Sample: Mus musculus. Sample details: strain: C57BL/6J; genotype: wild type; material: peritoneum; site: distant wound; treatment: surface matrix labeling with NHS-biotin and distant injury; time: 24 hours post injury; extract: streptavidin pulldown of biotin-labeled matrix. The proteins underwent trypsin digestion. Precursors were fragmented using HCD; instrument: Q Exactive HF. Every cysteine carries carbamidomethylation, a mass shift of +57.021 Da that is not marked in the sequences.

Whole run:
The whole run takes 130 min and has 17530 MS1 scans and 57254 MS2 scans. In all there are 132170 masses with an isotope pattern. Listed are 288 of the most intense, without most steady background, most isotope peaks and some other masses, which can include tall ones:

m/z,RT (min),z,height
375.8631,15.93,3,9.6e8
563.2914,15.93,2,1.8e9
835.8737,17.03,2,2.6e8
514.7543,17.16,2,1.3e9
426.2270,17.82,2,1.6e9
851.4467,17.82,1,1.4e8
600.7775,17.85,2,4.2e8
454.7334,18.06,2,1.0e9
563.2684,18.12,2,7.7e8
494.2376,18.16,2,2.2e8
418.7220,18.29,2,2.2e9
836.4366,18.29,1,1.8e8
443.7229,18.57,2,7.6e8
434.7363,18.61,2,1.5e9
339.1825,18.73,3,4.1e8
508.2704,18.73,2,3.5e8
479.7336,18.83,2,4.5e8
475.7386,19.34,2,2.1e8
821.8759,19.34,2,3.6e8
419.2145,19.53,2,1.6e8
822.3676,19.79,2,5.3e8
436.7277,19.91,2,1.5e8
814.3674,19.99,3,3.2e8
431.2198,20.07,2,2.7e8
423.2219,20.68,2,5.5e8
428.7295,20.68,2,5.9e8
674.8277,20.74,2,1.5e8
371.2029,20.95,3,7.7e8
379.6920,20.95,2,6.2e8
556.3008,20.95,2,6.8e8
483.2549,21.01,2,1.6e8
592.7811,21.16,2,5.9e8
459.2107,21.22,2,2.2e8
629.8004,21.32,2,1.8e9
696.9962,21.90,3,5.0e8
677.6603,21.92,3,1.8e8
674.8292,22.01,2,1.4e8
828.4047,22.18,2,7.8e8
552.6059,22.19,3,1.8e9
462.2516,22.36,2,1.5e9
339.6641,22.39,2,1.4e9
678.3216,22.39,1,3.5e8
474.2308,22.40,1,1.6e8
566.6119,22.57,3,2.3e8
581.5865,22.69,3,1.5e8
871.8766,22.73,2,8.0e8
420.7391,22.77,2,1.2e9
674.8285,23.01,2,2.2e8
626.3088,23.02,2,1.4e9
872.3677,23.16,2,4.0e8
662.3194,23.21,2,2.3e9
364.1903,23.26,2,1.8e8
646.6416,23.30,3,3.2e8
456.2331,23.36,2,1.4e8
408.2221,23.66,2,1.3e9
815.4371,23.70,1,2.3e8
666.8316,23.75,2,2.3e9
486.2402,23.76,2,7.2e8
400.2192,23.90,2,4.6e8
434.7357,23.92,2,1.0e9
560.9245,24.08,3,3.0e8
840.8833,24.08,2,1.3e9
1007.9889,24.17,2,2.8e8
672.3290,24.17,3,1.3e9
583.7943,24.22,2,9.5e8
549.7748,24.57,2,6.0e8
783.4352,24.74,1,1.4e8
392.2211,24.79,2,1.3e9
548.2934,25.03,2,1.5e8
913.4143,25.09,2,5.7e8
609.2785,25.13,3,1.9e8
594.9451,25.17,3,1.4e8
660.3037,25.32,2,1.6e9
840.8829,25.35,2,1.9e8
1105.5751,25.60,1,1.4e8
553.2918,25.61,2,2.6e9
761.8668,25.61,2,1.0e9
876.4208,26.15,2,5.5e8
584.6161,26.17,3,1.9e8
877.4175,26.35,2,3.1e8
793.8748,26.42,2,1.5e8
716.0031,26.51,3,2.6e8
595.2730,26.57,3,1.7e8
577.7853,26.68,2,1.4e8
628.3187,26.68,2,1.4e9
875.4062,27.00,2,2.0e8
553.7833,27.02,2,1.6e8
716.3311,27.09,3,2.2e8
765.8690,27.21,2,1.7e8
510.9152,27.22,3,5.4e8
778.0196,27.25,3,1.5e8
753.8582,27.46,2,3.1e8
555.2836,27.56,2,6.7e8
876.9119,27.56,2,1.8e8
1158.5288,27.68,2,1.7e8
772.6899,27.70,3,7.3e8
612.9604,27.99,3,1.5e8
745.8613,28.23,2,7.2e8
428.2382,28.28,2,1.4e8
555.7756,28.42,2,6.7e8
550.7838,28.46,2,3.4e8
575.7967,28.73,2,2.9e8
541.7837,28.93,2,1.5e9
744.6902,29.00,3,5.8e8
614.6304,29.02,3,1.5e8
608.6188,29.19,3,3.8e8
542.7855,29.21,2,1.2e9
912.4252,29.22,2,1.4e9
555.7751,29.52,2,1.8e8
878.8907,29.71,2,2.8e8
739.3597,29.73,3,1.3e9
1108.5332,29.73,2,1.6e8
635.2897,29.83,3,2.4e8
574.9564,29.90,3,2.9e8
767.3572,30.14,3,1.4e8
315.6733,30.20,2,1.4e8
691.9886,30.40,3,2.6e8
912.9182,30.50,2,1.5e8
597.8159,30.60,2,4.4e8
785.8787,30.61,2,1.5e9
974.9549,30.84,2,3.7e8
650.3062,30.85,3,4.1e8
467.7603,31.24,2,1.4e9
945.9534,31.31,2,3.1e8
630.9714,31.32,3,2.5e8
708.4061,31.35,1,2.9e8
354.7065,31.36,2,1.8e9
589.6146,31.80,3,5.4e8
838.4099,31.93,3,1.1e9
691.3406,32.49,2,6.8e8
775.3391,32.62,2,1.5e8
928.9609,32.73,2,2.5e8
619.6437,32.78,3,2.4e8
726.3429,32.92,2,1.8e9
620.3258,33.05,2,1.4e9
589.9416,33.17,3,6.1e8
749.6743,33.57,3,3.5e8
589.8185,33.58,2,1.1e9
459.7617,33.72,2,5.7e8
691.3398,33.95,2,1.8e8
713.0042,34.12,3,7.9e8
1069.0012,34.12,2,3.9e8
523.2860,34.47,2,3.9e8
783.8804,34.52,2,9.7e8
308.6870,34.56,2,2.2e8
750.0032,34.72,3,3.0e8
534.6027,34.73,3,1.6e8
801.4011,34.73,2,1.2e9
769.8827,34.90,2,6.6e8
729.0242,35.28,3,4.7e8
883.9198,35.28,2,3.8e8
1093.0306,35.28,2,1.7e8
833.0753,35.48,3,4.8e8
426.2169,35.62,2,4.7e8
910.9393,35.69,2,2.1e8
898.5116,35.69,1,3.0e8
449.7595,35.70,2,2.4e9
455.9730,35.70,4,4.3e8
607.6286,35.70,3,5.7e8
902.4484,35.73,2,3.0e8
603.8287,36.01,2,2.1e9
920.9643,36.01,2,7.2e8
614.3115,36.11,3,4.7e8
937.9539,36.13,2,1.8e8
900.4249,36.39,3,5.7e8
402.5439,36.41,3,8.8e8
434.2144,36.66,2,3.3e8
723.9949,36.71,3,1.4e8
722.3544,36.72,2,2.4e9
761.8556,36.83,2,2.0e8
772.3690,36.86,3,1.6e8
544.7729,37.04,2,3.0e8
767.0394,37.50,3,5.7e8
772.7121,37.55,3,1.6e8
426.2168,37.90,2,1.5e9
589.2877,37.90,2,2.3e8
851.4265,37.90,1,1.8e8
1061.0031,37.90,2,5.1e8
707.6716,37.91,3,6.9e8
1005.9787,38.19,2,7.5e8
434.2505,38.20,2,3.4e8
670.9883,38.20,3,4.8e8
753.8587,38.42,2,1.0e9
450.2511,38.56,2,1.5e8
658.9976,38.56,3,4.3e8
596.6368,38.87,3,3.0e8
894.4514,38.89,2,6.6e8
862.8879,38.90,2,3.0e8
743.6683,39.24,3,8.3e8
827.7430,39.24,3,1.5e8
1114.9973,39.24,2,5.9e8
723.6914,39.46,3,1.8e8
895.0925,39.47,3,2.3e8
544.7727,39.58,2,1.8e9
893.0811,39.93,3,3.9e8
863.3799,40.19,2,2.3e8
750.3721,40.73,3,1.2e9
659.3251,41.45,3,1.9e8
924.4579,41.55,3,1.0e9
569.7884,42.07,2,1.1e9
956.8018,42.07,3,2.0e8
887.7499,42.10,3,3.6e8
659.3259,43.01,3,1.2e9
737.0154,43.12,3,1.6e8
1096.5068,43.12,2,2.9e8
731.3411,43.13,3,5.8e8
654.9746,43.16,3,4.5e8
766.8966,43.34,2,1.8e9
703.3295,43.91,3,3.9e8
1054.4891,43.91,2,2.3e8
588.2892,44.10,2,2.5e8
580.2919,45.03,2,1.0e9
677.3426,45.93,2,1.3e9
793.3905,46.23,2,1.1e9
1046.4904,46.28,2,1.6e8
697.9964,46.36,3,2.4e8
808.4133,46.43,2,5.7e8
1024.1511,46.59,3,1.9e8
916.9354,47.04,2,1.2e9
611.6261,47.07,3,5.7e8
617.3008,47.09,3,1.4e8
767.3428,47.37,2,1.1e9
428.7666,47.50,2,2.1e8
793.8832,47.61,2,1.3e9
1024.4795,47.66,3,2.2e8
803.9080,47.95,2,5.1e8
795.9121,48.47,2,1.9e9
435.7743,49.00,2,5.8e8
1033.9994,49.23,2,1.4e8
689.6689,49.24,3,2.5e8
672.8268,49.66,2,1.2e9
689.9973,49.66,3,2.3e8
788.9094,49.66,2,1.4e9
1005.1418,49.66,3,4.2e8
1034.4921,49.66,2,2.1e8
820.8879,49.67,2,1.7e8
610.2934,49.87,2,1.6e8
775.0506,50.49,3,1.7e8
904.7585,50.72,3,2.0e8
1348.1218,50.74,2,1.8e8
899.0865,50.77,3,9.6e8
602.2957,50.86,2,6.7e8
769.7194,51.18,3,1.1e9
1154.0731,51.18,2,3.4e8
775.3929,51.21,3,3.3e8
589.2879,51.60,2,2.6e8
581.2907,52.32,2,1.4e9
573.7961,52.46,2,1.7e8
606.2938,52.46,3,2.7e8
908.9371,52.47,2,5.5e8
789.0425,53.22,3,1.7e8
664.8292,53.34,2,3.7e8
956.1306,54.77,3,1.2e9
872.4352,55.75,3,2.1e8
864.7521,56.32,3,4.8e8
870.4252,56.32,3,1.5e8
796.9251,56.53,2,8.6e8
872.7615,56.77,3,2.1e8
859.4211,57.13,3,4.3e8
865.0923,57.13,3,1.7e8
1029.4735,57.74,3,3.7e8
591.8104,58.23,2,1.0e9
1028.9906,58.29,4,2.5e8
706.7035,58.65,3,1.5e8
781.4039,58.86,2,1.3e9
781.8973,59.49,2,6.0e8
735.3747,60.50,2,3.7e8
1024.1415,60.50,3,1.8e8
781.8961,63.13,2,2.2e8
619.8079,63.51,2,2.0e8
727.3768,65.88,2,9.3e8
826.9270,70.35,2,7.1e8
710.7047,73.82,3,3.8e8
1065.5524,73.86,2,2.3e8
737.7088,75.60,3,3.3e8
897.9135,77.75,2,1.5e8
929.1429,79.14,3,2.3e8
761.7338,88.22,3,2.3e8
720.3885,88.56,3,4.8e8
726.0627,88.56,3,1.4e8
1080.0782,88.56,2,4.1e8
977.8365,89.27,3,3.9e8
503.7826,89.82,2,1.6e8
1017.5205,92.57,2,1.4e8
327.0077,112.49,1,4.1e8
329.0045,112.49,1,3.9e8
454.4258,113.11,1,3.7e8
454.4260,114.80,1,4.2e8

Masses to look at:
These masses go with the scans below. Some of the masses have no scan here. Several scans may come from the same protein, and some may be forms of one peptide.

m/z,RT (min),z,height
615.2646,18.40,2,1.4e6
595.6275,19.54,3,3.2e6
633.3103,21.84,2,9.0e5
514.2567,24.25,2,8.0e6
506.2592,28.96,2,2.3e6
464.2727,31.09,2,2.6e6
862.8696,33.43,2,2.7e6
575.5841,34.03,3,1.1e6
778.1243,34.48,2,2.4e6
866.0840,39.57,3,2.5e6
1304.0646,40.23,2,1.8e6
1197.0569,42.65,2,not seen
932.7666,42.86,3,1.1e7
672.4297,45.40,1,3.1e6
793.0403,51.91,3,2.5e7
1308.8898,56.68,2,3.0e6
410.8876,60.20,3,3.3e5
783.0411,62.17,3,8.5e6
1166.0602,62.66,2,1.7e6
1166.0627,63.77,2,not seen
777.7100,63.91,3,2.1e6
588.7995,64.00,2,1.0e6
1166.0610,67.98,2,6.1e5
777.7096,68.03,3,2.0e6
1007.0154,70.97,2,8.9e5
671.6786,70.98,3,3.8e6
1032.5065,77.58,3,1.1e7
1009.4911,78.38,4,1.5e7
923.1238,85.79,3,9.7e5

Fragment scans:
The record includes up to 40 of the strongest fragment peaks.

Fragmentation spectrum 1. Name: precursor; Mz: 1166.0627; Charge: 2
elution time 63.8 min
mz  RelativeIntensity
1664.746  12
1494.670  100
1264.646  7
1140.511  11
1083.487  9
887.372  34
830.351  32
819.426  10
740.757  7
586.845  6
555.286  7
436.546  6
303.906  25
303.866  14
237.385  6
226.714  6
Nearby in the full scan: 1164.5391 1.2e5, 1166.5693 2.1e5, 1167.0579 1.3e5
Proposed peptide: DGLQGPVGLP[+15.9949]GP[+15.9949]AGPVGPP[+15.9949]GEDGDK
Posterior probability: 35%
Marked peaks:
819.426,b9-H2O
830.351,y8
887.372,y9
1083.487,y11
1140.511,y12
1494.670,y16

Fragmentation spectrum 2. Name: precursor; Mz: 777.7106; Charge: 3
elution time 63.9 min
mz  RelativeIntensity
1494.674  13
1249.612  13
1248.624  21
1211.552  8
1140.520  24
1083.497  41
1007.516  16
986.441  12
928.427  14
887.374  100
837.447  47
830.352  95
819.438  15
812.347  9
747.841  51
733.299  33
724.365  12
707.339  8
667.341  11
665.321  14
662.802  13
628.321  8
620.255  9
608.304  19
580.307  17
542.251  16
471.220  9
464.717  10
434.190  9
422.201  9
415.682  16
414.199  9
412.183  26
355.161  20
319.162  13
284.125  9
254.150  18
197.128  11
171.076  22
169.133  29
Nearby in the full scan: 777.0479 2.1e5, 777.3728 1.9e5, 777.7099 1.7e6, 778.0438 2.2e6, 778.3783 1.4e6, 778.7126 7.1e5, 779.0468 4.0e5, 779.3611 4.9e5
Proposed peptide: DGLQGPVGLP[+15.9949]GP[+15.9949]AGPVGPP[+15.9949]GEDGDK
Posterior probability: 75%
Marked peaks:
169.133,int. PV-CO
171.076,int. P[+15.9949]G
197.128,int. PV
254.150,int. GPV
284.125,int. P[+15.9949]GP[+15.9949]
319.162,y3
355.161,int. P[+15.9949]GP[+15.9949]A
412.183,int. P[+15.9949]GP[+15.9949]AG
414.199,b4
415.682,y8^2
434.190,y4
471.220,b5
542.251,y11^2
620.255,y6
662.802,y14^2
667.341,b7
707.339,b8-NH3
724.365,b8
733.299,y7
747.841,y16^2
812.347,y8-H2O
819.438,b9-H2O
830.352,y8
837.447,b9
887.374,y9
986.441,y10
1007.516,b11
1083.497,y11
1140.520,y12
1211.552,y13
1248.624,b14
1494.674,y16

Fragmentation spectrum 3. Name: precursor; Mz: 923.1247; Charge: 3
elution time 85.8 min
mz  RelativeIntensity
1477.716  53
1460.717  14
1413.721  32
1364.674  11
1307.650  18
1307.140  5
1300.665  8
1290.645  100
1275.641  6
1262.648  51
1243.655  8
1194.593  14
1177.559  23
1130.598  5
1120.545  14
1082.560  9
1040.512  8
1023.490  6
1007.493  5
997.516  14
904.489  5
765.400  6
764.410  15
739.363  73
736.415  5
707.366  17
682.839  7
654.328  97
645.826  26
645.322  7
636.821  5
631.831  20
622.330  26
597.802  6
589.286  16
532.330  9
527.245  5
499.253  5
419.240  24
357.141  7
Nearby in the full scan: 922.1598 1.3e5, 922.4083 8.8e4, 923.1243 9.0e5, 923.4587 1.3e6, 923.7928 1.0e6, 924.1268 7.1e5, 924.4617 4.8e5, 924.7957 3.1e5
Proposed peptide: GPP[+15.9949]GRP[+15.9949]GLP[+15.9949]GADGLP[+15.9949]GP[+15.9949]P[+15.9949]GTM[+15.9949]LMLPFR
Posterior probability: 15%
Lower-ranked matches: GPP[+15.9949]GRP[+15.9949]GLP[+15.9949]GADGLP[+15.9949]GP[+15.9949]P[+15.9949]GTMLM[+15.9949]LPFR (confidence 15%)
Same sequence; the site is what is uncertain.
Marked peaks (top candidate):
357.141,int. P[+15.9949]GAD
419.240,y3
527.245,int. P[+15.9949]GADGL
532.330,y4
589.286,b13^2
597.802,y10^2
622.330,y11-CH4SO^2
636.821,b14-H2O^2
645.322,y11-H2O^2
645.826,b14^2
654.328,y11^2
682.839,y12^2
707.366,y13-CH4SO^2
736.415,a8
739.363,y13^2
764.410,b8
1120.545,b12
1130.598,y10-CH4SO
1177.559,b13
1194.593,y10
1243.655,y11-CH4SO
1262.648,a14
1290.645,b14
1300.665,y12-CH4SO
1307.140,y25^2
1307.650,y11
1364.674,y12
1413.721,y13-CH4SO
1460.717,b16
1477.716,y13

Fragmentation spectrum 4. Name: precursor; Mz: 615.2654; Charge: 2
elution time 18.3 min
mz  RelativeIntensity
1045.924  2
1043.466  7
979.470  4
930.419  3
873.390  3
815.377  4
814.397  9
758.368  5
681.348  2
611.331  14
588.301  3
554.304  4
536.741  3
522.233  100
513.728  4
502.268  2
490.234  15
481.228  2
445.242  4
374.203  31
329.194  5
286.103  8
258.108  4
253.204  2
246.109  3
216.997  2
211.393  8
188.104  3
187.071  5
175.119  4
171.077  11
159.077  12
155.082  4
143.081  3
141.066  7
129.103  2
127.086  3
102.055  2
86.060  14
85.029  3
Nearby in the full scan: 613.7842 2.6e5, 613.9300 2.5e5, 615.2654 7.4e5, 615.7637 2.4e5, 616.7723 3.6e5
Proposed peptide: GEP[+15.9949]GDM[+15.9949]GPQGPR
Posterior probability: 90%
Marked peaks:
102.055,imm(E)
127.086,int. GP-CO
143.081,int. P[+15.9949]G-CO
155.082,int. GP
159.077,a2
171.077,int. P[+15.9949]G
175.119,y1
187.071,b2
286.103,int. P[+15.9949]GD
329.194,y3
490.234,y10-CH4SO^2
513.728,y10-NH3^2
522.233,y10^2
554.304,y5
611.331,y6
758.368,y7
873.390,y8
930.419,y9
1043.466,y10

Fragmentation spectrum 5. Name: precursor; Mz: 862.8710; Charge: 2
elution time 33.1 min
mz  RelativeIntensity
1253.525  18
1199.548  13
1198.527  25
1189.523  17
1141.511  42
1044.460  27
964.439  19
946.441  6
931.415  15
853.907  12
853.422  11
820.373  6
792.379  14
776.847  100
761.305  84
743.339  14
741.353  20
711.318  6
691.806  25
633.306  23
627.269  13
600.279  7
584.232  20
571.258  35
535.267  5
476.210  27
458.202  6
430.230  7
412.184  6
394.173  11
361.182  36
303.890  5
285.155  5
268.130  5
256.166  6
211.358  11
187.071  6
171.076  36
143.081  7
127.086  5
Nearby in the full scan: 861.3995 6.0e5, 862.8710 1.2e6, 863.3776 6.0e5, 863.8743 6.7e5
Proposed peptide: GDP[+15.9949]GPSGPP[+15.9949]GIP[+15.9949]GDDGER
Posterior probability: 70%
Marked peaks:
143.081,int. P[+15.9949]G-CO
171.076,int. P[+15.9949]G
187.071,int. GE
268.130,int. P[+15.9949]GP
361.182,y3
412.184,int. P[+15.9949]GPSG
458.202,y4-H2O
476.210,y4
571.258,y11^2
584.232,b7
691.806,y14^2
711.318,y15-H2O^2
761.305,y7
776.847,y16^2
931.415,y9
964.439,b11
1044.460,y10
1141.511,y11
1198.527,y12

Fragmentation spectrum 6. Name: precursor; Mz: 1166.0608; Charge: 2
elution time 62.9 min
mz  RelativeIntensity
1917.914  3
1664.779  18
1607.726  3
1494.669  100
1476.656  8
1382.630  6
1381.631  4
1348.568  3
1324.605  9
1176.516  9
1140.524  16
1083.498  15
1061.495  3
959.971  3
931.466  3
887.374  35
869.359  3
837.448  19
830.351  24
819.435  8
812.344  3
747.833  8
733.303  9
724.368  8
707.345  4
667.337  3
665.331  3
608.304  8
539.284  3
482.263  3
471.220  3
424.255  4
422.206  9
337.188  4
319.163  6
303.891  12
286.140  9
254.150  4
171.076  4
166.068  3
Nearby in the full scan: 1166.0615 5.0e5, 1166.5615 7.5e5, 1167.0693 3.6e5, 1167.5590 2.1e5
Proposed peptide: DGLQGPVGLP[+15.9949]GP[+15.9949]AGPVGPP[+15.9949]GEDGDK
Posterior probability: 75%
Marked peaks:
171.076,int. P[+15.9949]G
254.150,int. GPV
286.140,b3
319.163,y3
471.220,b5
667.337,b7
707.345,b8-NH3
724.368,b8
733.303,y7
747.833,y16^2
812.344,y8-H2O
819.435,b9-H2O
830.351,y8
837.448,b9
869.359,y9-H2O
887.374,y9
1083.498,y11
1140.524,y12
1324.605,y14
1381.631,y15
1382.630,y15 13C
1476.656,y16-H2O
1494.669,y16
1664.779,y18
1917.914,y21

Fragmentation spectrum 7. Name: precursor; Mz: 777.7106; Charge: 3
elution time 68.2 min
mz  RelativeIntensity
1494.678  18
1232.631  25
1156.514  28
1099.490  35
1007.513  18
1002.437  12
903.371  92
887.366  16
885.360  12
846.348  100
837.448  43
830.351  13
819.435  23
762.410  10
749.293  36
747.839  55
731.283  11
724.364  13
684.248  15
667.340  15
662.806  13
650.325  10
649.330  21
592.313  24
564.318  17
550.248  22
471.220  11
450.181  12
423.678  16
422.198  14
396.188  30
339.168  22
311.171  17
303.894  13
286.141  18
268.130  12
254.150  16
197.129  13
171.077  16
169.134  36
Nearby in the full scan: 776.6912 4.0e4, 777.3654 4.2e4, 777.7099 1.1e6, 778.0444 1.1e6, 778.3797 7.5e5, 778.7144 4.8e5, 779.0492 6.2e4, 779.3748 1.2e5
Proposed peptide: DGLQGPVGLP[+15.9949]GPAGPVGP[+15.9949]P[+15.9949]GEDGDK
Posterior probability: 40%
Marked peaks:
169.134,int. PV-CO
171.077,int. P[+15.9949]G
197.129,int. PV
254.150,int. GPV
268.130,b3-H2O
286.141,b3
311.171,int. GPVG
339.168,int. P[+15.9949]GPA
396.188,b4-H2O
423.678,y8^2
471.220,b5
550.248,y11^2
649.330,b7-H2O
662.806,y14^2
667.340,b7
724.364,b8
747.839,y16^2
819.435,b9-H2O
837.448,b9
846.348,y8
885.360,y9-H2O
903.371,y9
1002.437,y10
1007.513,b11
1099.490,y11
1156.514,y12
1232.631,b14
1494.678,y16

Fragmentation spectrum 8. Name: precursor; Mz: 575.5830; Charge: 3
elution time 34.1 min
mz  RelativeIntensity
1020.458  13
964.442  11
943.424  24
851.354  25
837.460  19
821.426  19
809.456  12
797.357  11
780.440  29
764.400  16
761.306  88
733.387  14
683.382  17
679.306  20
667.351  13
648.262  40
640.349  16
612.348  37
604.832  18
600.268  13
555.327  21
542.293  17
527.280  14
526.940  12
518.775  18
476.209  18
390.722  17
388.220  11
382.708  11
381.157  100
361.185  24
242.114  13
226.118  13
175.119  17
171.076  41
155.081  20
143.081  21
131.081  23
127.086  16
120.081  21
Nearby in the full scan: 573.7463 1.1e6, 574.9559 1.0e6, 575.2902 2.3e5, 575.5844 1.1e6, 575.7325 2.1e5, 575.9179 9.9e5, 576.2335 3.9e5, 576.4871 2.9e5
Proposed peptide: GDP[+15.9949]GPSGPP[+15.9949]GIP[+15.9949]GDDGER
Posterior probability: 30%
Marked peaks:
175.119,y1
242.114,int. GPS
361.185,y3
381.157,y7^2
476.209,y4
648.262,y6
761.306,y7
851.354,b10
964.442,b11

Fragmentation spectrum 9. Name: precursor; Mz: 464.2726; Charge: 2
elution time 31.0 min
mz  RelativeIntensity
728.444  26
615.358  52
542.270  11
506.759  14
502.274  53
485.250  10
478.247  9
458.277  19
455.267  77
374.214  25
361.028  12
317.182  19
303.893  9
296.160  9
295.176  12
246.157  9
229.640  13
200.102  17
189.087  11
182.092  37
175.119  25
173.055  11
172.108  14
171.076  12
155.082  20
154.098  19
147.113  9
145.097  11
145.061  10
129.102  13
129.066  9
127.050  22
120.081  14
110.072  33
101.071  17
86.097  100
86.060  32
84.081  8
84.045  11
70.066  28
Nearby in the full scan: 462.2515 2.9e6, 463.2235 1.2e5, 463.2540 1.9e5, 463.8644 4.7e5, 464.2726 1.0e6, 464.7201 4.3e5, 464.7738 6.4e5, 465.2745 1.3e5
Proposed peptide: QAILQQAR
Posterior probability: 99%
Marked peaks:
84.045,imm(Q-NH3)
86.097,imm(L/I)
101.071,a1
172.108,a2
175.119,y1
182.092,b2-H2O
200.102,b2
246.157,y2
295.176,b3-H2O
296.160,b3-NH3
374.214,y3
455.267,p-H2O^2
485.250,y4-NH3
502.274,y4
615.358,y5
728.444,y6

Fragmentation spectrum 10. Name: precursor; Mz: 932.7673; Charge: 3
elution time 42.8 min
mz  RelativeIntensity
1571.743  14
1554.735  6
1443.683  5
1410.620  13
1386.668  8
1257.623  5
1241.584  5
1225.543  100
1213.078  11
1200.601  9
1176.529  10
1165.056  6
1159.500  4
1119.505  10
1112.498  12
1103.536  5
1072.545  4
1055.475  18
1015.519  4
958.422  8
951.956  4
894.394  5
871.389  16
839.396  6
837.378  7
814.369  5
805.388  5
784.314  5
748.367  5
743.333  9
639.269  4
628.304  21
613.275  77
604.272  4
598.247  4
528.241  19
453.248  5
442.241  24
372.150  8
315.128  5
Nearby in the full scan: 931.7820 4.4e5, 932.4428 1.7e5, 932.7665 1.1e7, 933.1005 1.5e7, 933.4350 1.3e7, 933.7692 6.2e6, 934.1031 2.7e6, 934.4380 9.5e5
Proposed peptide: GEQGPP[+15.9949]GPTGPQGPIGQP[+15.9949]GPSGADGEP[+15.9949]GPR
Posterior probability: 65%
Marked peaks:
315.128,b3
372.150,b4
442.241,y4
528.241,y11^2
604.272,y13-H2O^2
613.275,y13^2
628.304,y6
639.269,b7
743.333,y7
814.369,y8
837.378,b9
839.396,y18^2
871.389,y9
894.394,b10
951.956,y20^2
958.422,y10
1055.475,y11
1112.498,y12
1119.505,b12
1159.500,b13-NH3
1176.529,b13
1213.078,y26^2
1225.543,y13
1241.584,y27^2
1386.668,b15
1410.620,y15
1443.683,b16
1571.743,b17

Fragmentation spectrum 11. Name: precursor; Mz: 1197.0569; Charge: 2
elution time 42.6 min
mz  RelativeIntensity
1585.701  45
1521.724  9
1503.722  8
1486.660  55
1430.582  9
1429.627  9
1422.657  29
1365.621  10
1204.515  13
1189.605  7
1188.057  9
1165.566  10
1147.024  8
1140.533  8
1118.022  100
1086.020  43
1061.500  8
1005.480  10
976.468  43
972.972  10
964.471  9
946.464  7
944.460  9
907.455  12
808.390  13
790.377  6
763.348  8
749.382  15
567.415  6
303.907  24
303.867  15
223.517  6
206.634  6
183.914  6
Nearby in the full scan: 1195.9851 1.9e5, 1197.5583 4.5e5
Proposed peptide: TGP[+15.9949]P[+15.9949]GPP[+15.9949]GVVGPQGPTGETGPM[+15.9949]GER
Posterior probability: 20%
Lower-ranked matches: TGP[+15.9949]P[+15.9949]GPP[+15.9949]GVVGPQGPTGETGP[+15.9949]MGER (confidence 15%)
Same sequence; the site is what is uncertain.
Marked peaks (top candidate):
763.348,y7
790.377,b9-H2O
808.390,b9
907.455,b10
944.460,y20-CH4SO^2
946.464,b11-H2O
964.471,b11
976.468,y20^2
1061.500,y22^2
1086.020,y23-CH4SO^2
1118.022,y23^2
1140.533,y12-CH4SO
1188.057,p-H2O^2
1189.605,b13
1204.515,y12
1422.657,y15-CH4SO
1429.627,y14
1486.660,y15
1521.724,y16-CH4SO
1585.701,y16

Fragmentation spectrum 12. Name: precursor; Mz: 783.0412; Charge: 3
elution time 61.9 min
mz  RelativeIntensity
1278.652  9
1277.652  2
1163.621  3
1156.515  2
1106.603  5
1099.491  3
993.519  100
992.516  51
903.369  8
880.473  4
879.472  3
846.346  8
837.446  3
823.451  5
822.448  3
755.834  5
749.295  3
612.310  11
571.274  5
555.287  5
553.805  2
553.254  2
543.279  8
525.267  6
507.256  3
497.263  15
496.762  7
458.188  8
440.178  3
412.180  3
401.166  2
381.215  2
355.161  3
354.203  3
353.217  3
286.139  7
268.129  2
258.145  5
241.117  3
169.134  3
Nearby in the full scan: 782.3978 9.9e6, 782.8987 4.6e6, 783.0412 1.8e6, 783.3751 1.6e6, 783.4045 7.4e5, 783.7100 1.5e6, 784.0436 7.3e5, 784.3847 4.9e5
Proposed peptide: DGLQGPVGLP[+15.9949]GP[+15.9949]AGPVGP[+15.9949]P[+15.9949]GEDGDK
Posterior probability: 35%
Marked peaks:
258.145,a3
268.129,b3-H2O
286.139,b3
755.834,y16^2
837.446,b9
846.346,y8
903.369,y9
1099.491,y11
1156.515,y12

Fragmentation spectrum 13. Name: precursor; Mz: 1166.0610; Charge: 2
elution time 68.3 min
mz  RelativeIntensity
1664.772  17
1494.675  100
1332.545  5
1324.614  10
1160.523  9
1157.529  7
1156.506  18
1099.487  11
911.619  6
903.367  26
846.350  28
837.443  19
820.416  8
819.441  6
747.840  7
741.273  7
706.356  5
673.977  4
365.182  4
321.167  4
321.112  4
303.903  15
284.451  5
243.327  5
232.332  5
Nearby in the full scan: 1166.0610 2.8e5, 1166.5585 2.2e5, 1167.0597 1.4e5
Proposed peptide: DGLQGPVGLP[+15.9949]GPAGPVGP[+15.9949]P[+15.9949]GEDGDK
Posterior probability: 40%
Marked peaks:
706.356,b8-H2O
747.840,y16^2
819.441,b9-H2O
820.416,b9-NH3
837.443,b9
846.350,y8
903.367,y9
1099.487,y11
1156.506,y12
1157.529,p-NH3^2
1324.614,y14
1494.675,y16
1664.772,y18

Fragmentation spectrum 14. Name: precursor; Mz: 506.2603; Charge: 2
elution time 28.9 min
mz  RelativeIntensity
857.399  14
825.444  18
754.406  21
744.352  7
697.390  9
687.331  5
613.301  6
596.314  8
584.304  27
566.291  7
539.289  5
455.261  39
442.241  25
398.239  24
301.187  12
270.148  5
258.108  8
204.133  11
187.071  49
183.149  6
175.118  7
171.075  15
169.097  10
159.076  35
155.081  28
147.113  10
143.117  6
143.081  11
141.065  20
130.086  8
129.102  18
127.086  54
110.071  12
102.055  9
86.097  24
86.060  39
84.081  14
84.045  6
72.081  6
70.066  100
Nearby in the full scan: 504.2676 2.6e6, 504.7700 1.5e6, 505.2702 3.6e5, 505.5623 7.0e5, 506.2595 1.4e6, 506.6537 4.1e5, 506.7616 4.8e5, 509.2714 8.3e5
Proposed peptide: GEAGLEGPPGK
Posterior probability: 99%
Marked peaks:
70.066,imm(P)
84.045,imm(E-H2O)
84.081,imm(K-NH3)
86.097,imm(L/I)
102.055,imm(E)
127.086,int. GP-CO
129.102,y1-H2O
130.086,y1-NH3
147.113,y1
155.081,int. GP
159.076,a2
187.071,b2
204.133,y2
258.108,b3
301.187,y3
398.239,y4
455.261,y5
566.291,y6-H2O
584.304,y6
697.390,y7
754.406,y8
825.444,y9

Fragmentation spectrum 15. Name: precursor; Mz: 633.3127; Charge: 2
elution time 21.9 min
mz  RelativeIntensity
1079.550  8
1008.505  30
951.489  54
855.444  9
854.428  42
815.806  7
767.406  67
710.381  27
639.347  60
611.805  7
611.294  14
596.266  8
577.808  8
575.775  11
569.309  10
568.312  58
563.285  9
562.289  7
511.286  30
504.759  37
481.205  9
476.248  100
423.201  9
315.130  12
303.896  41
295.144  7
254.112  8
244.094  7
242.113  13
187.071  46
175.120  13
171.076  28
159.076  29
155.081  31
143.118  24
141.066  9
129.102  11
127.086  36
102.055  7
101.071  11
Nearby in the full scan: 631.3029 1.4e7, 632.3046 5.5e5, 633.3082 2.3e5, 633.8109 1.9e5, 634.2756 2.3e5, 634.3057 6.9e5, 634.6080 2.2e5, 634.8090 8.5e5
Proposed peptide: GEAGPSGAAGPP[+15.9949]GPK
Posterior probability: 65%
Marked peaks:
102.055,imm(E)
127.086,int. GP-CO
129.102,y1-H2O
155.081,int. GP
159.076,a2
171.076,int. P[+15.9949]G
187.071,b2
242.113,int. GPS
315.130,b4
476.248,y11^2
481.205,b6-H2O
504.759,y12^2
511.286,y5
568.312,y6
639.347,y7
710.381,y8
767.406,y9
854.428,y10
951.489,y11
1008.505,y12
1079.550,y13

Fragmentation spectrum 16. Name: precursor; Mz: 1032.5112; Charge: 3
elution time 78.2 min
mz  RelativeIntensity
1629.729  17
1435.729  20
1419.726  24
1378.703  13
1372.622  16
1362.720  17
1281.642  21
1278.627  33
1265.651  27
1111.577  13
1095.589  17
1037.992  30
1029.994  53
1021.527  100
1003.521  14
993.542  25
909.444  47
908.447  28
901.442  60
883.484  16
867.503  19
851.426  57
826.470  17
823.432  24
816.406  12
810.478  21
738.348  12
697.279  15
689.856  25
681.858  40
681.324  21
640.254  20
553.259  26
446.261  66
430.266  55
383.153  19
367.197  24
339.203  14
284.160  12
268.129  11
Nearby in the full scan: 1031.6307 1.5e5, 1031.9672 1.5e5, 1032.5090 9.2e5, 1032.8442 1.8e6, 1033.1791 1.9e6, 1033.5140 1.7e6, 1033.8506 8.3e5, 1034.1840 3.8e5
Proposed peptide: GIP[+15.9949]GPVGEQGLP[+15.9949]GSP[+15.9949]GPDGP[+15.9949]P[+15.9949]GPMGPP[+15.9949]GLP[+15.9949]GLK
Posterior probability: 20%
Lower-ranked matches: GIP[+15.9949]GPVGEQGLP[+15.9949]GSP[+15.9949]GPDGPP[+15.9949]GPM[+15.9949]GPP[+15.9949]GLP[+15.9949]GLK (confidence 15%)
Same sequence; the site is what is uncertain.
Marked peaks (top candidate):
268.129,int. P[+15.9949]GP
284.160,b3
367.197,int. P[+15.9949]GPV
430.266,y4
553.259,int. P[+15.9949]GPVGE
689.856,y14^2
810.478,y8
823.432,a9
851.426,b9
867.503,y9
908.447,b10
909.444,y19^2
993.542,a11
1003.521,b11-H2O
1021.527,b11
1037.992,y22^2
1095.589,y11
1265.651,y13
1278.627,b14
1378.703,y14
1435.729,y15

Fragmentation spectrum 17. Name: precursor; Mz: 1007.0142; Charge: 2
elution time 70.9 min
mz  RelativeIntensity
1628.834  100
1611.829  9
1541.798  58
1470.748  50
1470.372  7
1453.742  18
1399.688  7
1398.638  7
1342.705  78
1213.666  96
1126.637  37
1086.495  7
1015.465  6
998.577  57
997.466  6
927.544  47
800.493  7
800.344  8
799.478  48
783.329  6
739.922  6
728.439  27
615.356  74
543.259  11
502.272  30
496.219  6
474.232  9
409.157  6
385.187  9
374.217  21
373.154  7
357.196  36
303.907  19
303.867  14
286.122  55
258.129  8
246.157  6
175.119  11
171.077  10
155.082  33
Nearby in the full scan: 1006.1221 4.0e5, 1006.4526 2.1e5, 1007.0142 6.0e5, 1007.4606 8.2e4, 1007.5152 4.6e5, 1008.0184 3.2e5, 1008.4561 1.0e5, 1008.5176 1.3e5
Relative to scan 9, this peptide measures about 1085.48 Da heavier. Recurring here: that scan's y1, y2, y3, y4, y5 and y6.
Proposed peptide: GPMVSAQESQAQAILQQAR
Posterior probability: 99%
Marked peaks:
155.082,b2
175.119,y1
246.157,y2
258.129,a3
286.122,b3
357.196,a4
374.217,y3
385.187,b4
502.272,y4
543.259,b6
615.356,y5
728.439,y6
783.329,b8-NH3
799.478,y7
927.544,y8
998.577,y9
1015.465,b10
1086.495,b11
1126.637,y10
1213.666,y11
1342.705,y12
1453.742,y13-NH3
1470.748,y13
1541.798,y14
1611.829,y15-NH3
1628.834,y15

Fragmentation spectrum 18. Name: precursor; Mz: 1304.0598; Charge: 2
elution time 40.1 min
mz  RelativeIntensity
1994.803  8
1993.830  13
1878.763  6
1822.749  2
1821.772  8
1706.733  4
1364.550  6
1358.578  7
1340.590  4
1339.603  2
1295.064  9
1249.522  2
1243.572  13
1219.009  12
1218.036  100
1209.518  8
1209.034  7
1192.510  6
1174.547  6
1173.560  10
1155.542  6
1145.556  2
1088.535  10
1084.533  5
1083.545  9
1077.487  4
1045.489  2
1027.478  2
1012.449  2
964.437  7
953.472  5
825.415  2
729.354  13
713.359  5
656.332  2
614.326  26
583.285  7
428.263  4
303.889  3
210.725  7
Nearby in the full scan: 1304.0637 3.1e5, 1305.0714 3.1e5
Proposed peptide: GDP[+15.9949]GPSGPP[+15.9949]GIP[+15.9949]GDDGERGDDGEVGPR
Posterior probability: 35%
Marked peaks:
428.263,y4
614.326,y6
729.354,y7
964.437,b11
1012.449,y20^2
1077.487,b12
1209.034,y25-H2O^2
1209.518,y25-NH3^2
1218.036,y25^2
1243.572,y12
1249.522,b14
1295.064,p-H2O^2
1340.590,y13-H2O
1358.578,y13
1364.550,b15
1706.733,b18
1878.763,b20
1993.830,b21

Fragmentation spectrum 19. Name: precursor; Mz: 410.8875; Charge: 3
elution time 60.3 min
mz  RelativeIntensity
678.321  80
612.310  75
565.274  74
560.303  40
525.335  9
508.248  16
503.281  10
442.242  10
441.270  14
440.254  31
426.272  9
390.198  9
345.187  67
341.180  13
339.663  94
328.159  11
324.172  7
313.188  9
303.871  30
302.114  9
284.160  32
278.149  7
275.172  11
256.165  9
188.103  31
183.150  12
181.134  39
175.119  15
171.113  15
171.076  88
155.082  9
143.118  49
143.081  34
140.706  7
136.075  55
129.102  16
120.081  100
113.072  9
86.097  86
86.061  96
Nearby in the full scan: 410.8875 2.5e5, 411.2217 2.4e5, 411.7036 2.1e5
Proposed peptide: LGVP[+15.9949]GLP[+15.9949]GYP[+15.9949]GR
Posterior probability: 70%
Marked peaks:
86.097,imm(L/I)
136.075,imm(Y)
143.081,int. P[+15.9949]G-CO
143.118,a2
171.076,int. P[+15.9949]G
171.113,b2
175.119,y1
284.160,int. P[+15.9949]GL
328.159,y3-NH3
339.663,y6^2
341.180,int. GLP[+15.9949]G
345.187,y3
440.254,b5
508.248,y4
565.274,y5
678.321,y6

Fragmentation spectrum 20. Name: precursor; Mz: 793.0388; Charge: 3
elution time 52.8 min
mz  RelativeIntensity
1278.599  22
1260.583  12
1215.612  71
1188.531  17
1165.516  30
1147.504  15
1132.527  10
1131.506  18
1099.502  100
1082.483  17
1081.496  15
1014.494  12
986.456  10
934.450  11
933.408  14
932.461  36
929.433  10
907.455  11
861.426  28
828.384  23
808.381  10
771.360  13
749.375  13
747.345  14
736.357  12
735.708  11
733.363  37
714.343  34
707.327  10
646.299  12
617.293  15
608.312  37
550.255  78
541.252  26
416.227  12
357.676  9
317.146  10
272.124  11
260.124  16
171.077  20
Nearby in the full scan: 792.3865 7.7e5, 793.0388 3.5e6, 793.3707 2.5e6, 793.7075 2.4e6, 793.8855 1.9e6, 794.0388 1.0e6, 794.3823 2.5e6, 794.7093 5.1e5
Proposed peptide: TGP[+15.9949]P[+15.9949]GPP[+15.9949]GVVGPQGPTGETGPMGER
Posterior probability: 30%
Marked peaks:
272.124,b3
646.299,y6
707.327,y14^2
747.345,y7
808.381,b9
907.455,b10
933.408,y9
1131.506,y11
1188.531,y12

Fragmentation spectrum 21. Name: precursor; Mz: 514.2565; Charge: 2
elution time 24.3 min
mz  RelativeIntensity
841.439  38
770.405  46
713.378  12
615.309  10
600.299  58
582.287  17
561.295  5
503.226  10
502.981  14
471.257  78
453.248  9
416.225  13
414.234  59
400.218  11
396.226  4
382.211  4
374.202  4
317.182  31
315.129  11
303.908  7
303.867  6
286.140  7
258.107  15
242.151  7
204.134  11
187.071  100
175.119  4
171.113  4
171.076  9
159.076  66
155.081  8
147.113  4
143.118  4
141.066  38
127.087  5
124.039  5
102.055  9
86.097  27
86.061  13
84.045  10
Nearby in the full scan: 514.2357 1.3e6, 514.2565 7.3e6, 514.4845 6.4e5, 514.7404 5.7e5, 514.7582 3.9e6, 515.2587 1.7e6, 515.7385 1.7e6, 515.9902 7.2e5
Compared with scan 14, the neutral mass is about 15.99 Da heavier. Shared peaks include that scan's b2, b3, y1 and y2. Shifted by that mass: that scan's y3 to 317.182, y4 to 414.234, y5 to 471.257, y6 to 600.299, y7 to 713.378.
Proposed peptide: GEAGLEGPP[+15.9949]GK
Posterior probability: 75%
Marked peaks:
84.045,imm(E-H2O)
86.097,imm(L/I)
102.055,imm(E)
127.087,int. GP-CO
143.118,int. GL-CO
147.113,y1
155.081,int. GP
159.076,a2
171.076,int. P[+15.9949]G
171.113,int. GL
187.071,b2
204.134,y2
242.151,int. AGL
258.107,b3
315.129,b4
317.182,y3
396.226,y4-H2O
414.234,y4
471.257,y5
582.287,y6-H2O
600.299,y6
713.378,y7
770.405,y8
841.439,y9

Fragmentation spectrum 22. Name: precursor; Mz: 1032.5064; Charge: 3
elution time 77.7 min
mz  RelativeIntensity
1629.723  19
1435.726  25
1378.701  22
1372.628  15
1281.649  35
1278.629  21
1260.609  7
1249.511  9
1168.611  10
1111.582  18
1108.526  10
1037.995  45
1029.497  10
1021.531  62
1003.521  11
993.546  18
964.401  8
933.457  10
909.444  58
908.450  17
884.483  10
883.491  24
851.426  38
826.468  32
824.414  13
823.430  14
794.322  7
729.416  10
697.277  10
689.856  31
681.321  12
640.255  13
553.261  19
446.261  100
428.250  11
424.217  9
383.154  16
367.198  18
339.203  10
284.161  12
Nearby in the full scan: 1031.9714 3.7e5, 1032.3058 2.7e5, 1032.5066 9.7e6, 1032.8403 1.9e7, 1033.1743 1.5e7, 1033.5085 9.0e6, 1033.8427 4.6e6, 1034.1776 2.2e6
Proposed peptide: GIP[+15.9949]GPVGEQGLP[+15.9949]GSP[+15.9949]GPDGPP[+15.9949]GPMGP[+15.9949]P[+15.9949]GLP[+15.9949]GLK
Posterior probability: 40%
Marked peaks:
284.161,b3
367.198,int. P[+15.9949]GPV
383.154,int. P[+15.9949]GPD
424.217,int. P[+15.9949]GPVG
553.261,int. P[+15.9949]GPVGE
689.856,y14^2
823.430,a9
824.414,y17^2
826.468,y8
851.426,b9
883.491,y9
908.450,b10
909.444,y19^2
1003.521,b11-H2O
1021.531,b11
1037.995,y22^2
1111.582,y11
1168.611,y12
1260.609,b14-H2O
1278.629,b14
1281.649,y13
1378.701,y14
1435.726,y15

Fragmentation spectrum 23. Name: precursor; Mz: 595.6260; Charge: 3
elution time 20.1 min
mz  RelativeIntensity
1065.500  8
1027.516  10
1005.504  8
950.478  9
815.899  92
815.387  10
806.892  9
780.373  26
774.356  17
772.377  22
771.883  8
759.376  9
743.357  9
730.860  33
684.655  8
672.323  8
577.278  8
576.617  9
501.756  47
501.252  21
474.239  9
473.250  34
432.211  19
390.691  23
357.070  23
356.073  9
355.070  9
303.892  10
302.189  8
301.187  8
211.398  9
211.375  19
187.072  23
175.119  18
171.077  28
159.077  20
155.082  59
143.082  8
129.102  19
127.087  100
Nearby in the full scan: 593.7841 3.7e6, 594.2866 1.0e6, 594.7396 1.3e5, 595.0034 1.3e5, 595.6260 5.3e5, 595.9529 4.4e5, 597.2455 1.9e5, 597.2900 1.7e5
Proposed peptide: GPP[+15.9949]GPP[+15.9949]GKDGLP[+15.9949]GHP[+15.9949]GQR
Posterior probability: 35%
Marked peaks:
127.087,a2
143.082,int. P[+15.9949]G-CO
155.082,b2
171.077,int. P[+15.9949]G
175.119,y1
390.691,y7^2
473.250,y4
576.617,y17^3
730.860,y14^2
759.376,y15^2
780.373,y7
806.892,y16-H2O^2
815.899,y16^2
950.478,y9
1005.504,b11
1065.500,y10

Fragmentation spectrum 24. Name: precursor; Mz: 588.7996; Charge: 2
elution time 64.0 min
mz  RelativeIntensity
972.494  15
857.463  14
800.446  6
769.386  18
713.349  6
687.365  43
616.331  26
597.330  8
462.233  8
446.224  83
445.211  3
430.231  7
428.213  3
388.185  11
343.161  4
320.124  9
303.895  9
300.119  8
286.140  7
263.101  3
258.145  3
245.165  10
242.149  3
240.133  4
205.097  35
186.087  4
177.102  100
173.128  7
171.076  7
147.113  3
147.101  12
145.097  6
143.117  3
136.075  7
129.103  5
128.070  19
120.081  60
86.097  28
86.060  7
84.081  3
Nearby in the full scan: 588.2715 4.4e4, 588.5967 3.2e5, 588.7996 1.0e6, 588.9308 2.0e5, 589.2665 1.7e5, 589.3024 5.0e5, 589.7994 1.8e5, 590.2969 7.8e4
Proposed peptide: GFDGLAGLP[+15.9949]GEK
Posterior probability: 75%
Marked peaks:
84.081,imm(K-NH3)
86.097,imm(L/I)
120.081,imm(F)
129.103,y1-H2O
147.113,y1
171.076,int. P[+15.9949]G
177.102,a2
205.097,b2
242.149,int. GLA
258.145,y2-H2O
263.101,int. FD
286.140,int. DGL
300.119,int. P[+15.9949]GE
320.124,b3
428.213,y4-H2O
446.224,y4
616.331,y6
687.365,y7
800.446,y8
857.463,y9
972.494,y10

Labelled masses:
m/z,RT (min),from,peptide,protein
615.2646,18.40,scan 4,GEP[+15.9949]GDM[+15.9949]GPQGPR,Col5a1
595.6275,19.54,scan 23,GPP[+15.9949]GPP[+15.9949]GKDGLP[+15.9949]GHP[+15.9949]GQR (only a guess),"Col5a1, if the peptide is right"
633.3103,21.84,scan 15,GEAGPSGAAGPP[+15.9949]GPK (uncertain),"Col5a1, if the peptide is right"
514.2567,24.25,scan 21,GEAGLEGPP[+15.9949]GK (uncertain),"Col5a1, if the peptide is right"
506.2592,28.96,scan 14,GEAGLEGPPGK,Col5a1
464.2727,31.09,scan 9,QAILQQAR,Col5a1 (or a close relative)
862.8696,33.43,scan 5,GDP[+15.9949]GPSGPP[+15.9949]GIP[+15.9949]GDDGER (uncertain),"Col5a1, if the peptide is right"
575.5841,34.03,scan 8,GDP[+15.9949]GPSGPP[+15.9949]GIP[+15.9949]GDDGER (only a guess),"Col5a1, if the peptide is right"
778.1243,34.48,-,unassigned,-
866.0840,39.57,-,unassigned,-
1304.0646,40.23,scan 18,GDP[+15.9949]GPSGPP[+15.9949]GIP[+15.9949]GDDGERGDDGEVGPR (only a guess),"Col5a1, if the peptide is right"
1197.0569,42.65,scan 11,TGP[+15.9949]P[+15.9949]GPP[+15.9949]GVVGPQGPTGETGPM[+15.9949]GER (only a guess),"Col5a1, if the peptide is right"
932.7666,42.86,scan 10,GEQGPP[+15.9949]GPTGPQGPIGQP[+15.9949]GPSGADGEP[+15.9949]GPR (uncertain),"Col5a1, if the peptide is right"
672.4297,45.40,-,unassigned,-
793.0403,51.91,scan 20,TGP[+15.9949]P[+15.9949]GPP[+15.9949]GVVGPQGPTGETGPMGER (only a guess),"Col5a1, if the peptide is right"
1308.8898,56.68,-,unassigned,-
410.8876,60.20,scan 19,LGVP[+15.9949]GLP[+15.9949]GYP[+15.9949]GR (uncertain),"Col5a1 (or a close relative), if the peptide is right"
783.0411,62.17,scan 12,DGLQGPVGLP[+15.9949]GP[+15.9949]AGPVGP[+15.9949]P[+15.9949]GEDGDK (only a guess),"Col5a1, if the peptide is right"
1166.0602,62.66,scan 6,DGLQGPVGLP[+15.9949]GP[+15.9949]AGPVGPP[+15.9949]GEDGDK (uncertain),"Col5a1, if the peptide is right"
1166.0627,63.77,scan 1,DGLQGPVGLP[+15.9949]GP[+15.9949]AGPVGPP[+15.9949]GEDGDK (only a guess),"Col5a1, if the peptide is right"
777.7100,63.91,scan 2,DGLQGPVGLP[+15.9949]GP[+15.9949]AGPVGPP[+15.9949]GEDGDK (uncertain),"Col5a1, if the peptide is right"
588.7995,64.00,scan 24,GFDGLAGLP[+15.9949]GEK (uncertain),"Col5a1, if the peptide is right"
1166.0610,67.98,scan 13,DGLQGPVGLP[+15.9949]GPAGPVGP[+15.9949]P[+15.9949]GEDGDK (only a guess),"Col5a1, if the peptide is right"
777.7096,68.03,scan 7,DGLQGPVGLP[+15.9949]GPAGPVGP[+15.9949]P[+15.9949]GEDGDK (only a guess),"Col5a1, if the peptide is right"
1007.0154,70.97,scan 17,GPMVSAQESQAQAILQQAR,Col5a1
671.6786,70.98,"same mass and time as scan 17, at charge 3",GPMVSAQESQAQAILQQAR,Col5a1
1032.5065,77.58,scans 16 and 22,GIP[+15.9949]GPVGEQGLP[+15.9949]GSP[+15.9949]GPDGPP[+15.9949]GPMGP[+15.9949]P[+15.9949]GLP[+15.9949]GLK (only a guess),"Col5a1, if the peptide is right"
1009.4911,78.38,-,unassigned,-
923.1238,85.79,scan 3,GPP[+15.9949]GRP[+15.9949]GLP[+15.9949]GADGLP[+15.9949]GP[+15.9949]P[+15.9949]GTM[+15.9949]LMLPFR (only a guess),"Col5a1 (or a close relative), if the peptide is right"

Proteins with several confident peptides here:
- Scans 4, 9, 14 and 17: 4 peptides of Collagen alpha-1(V) chain (Col5a1, O88207). These scans cover residues 536-554, 583-594 and 1411-1421 of its 1838 residues. 1 of the peptides could also come from a close relative. Scans 1, 2, 3, 5, 6, 7, 8, 10, 11, 12, 13, 15, 16, 18, 19, 20, 21, 22, 23 and 24 may belong here too.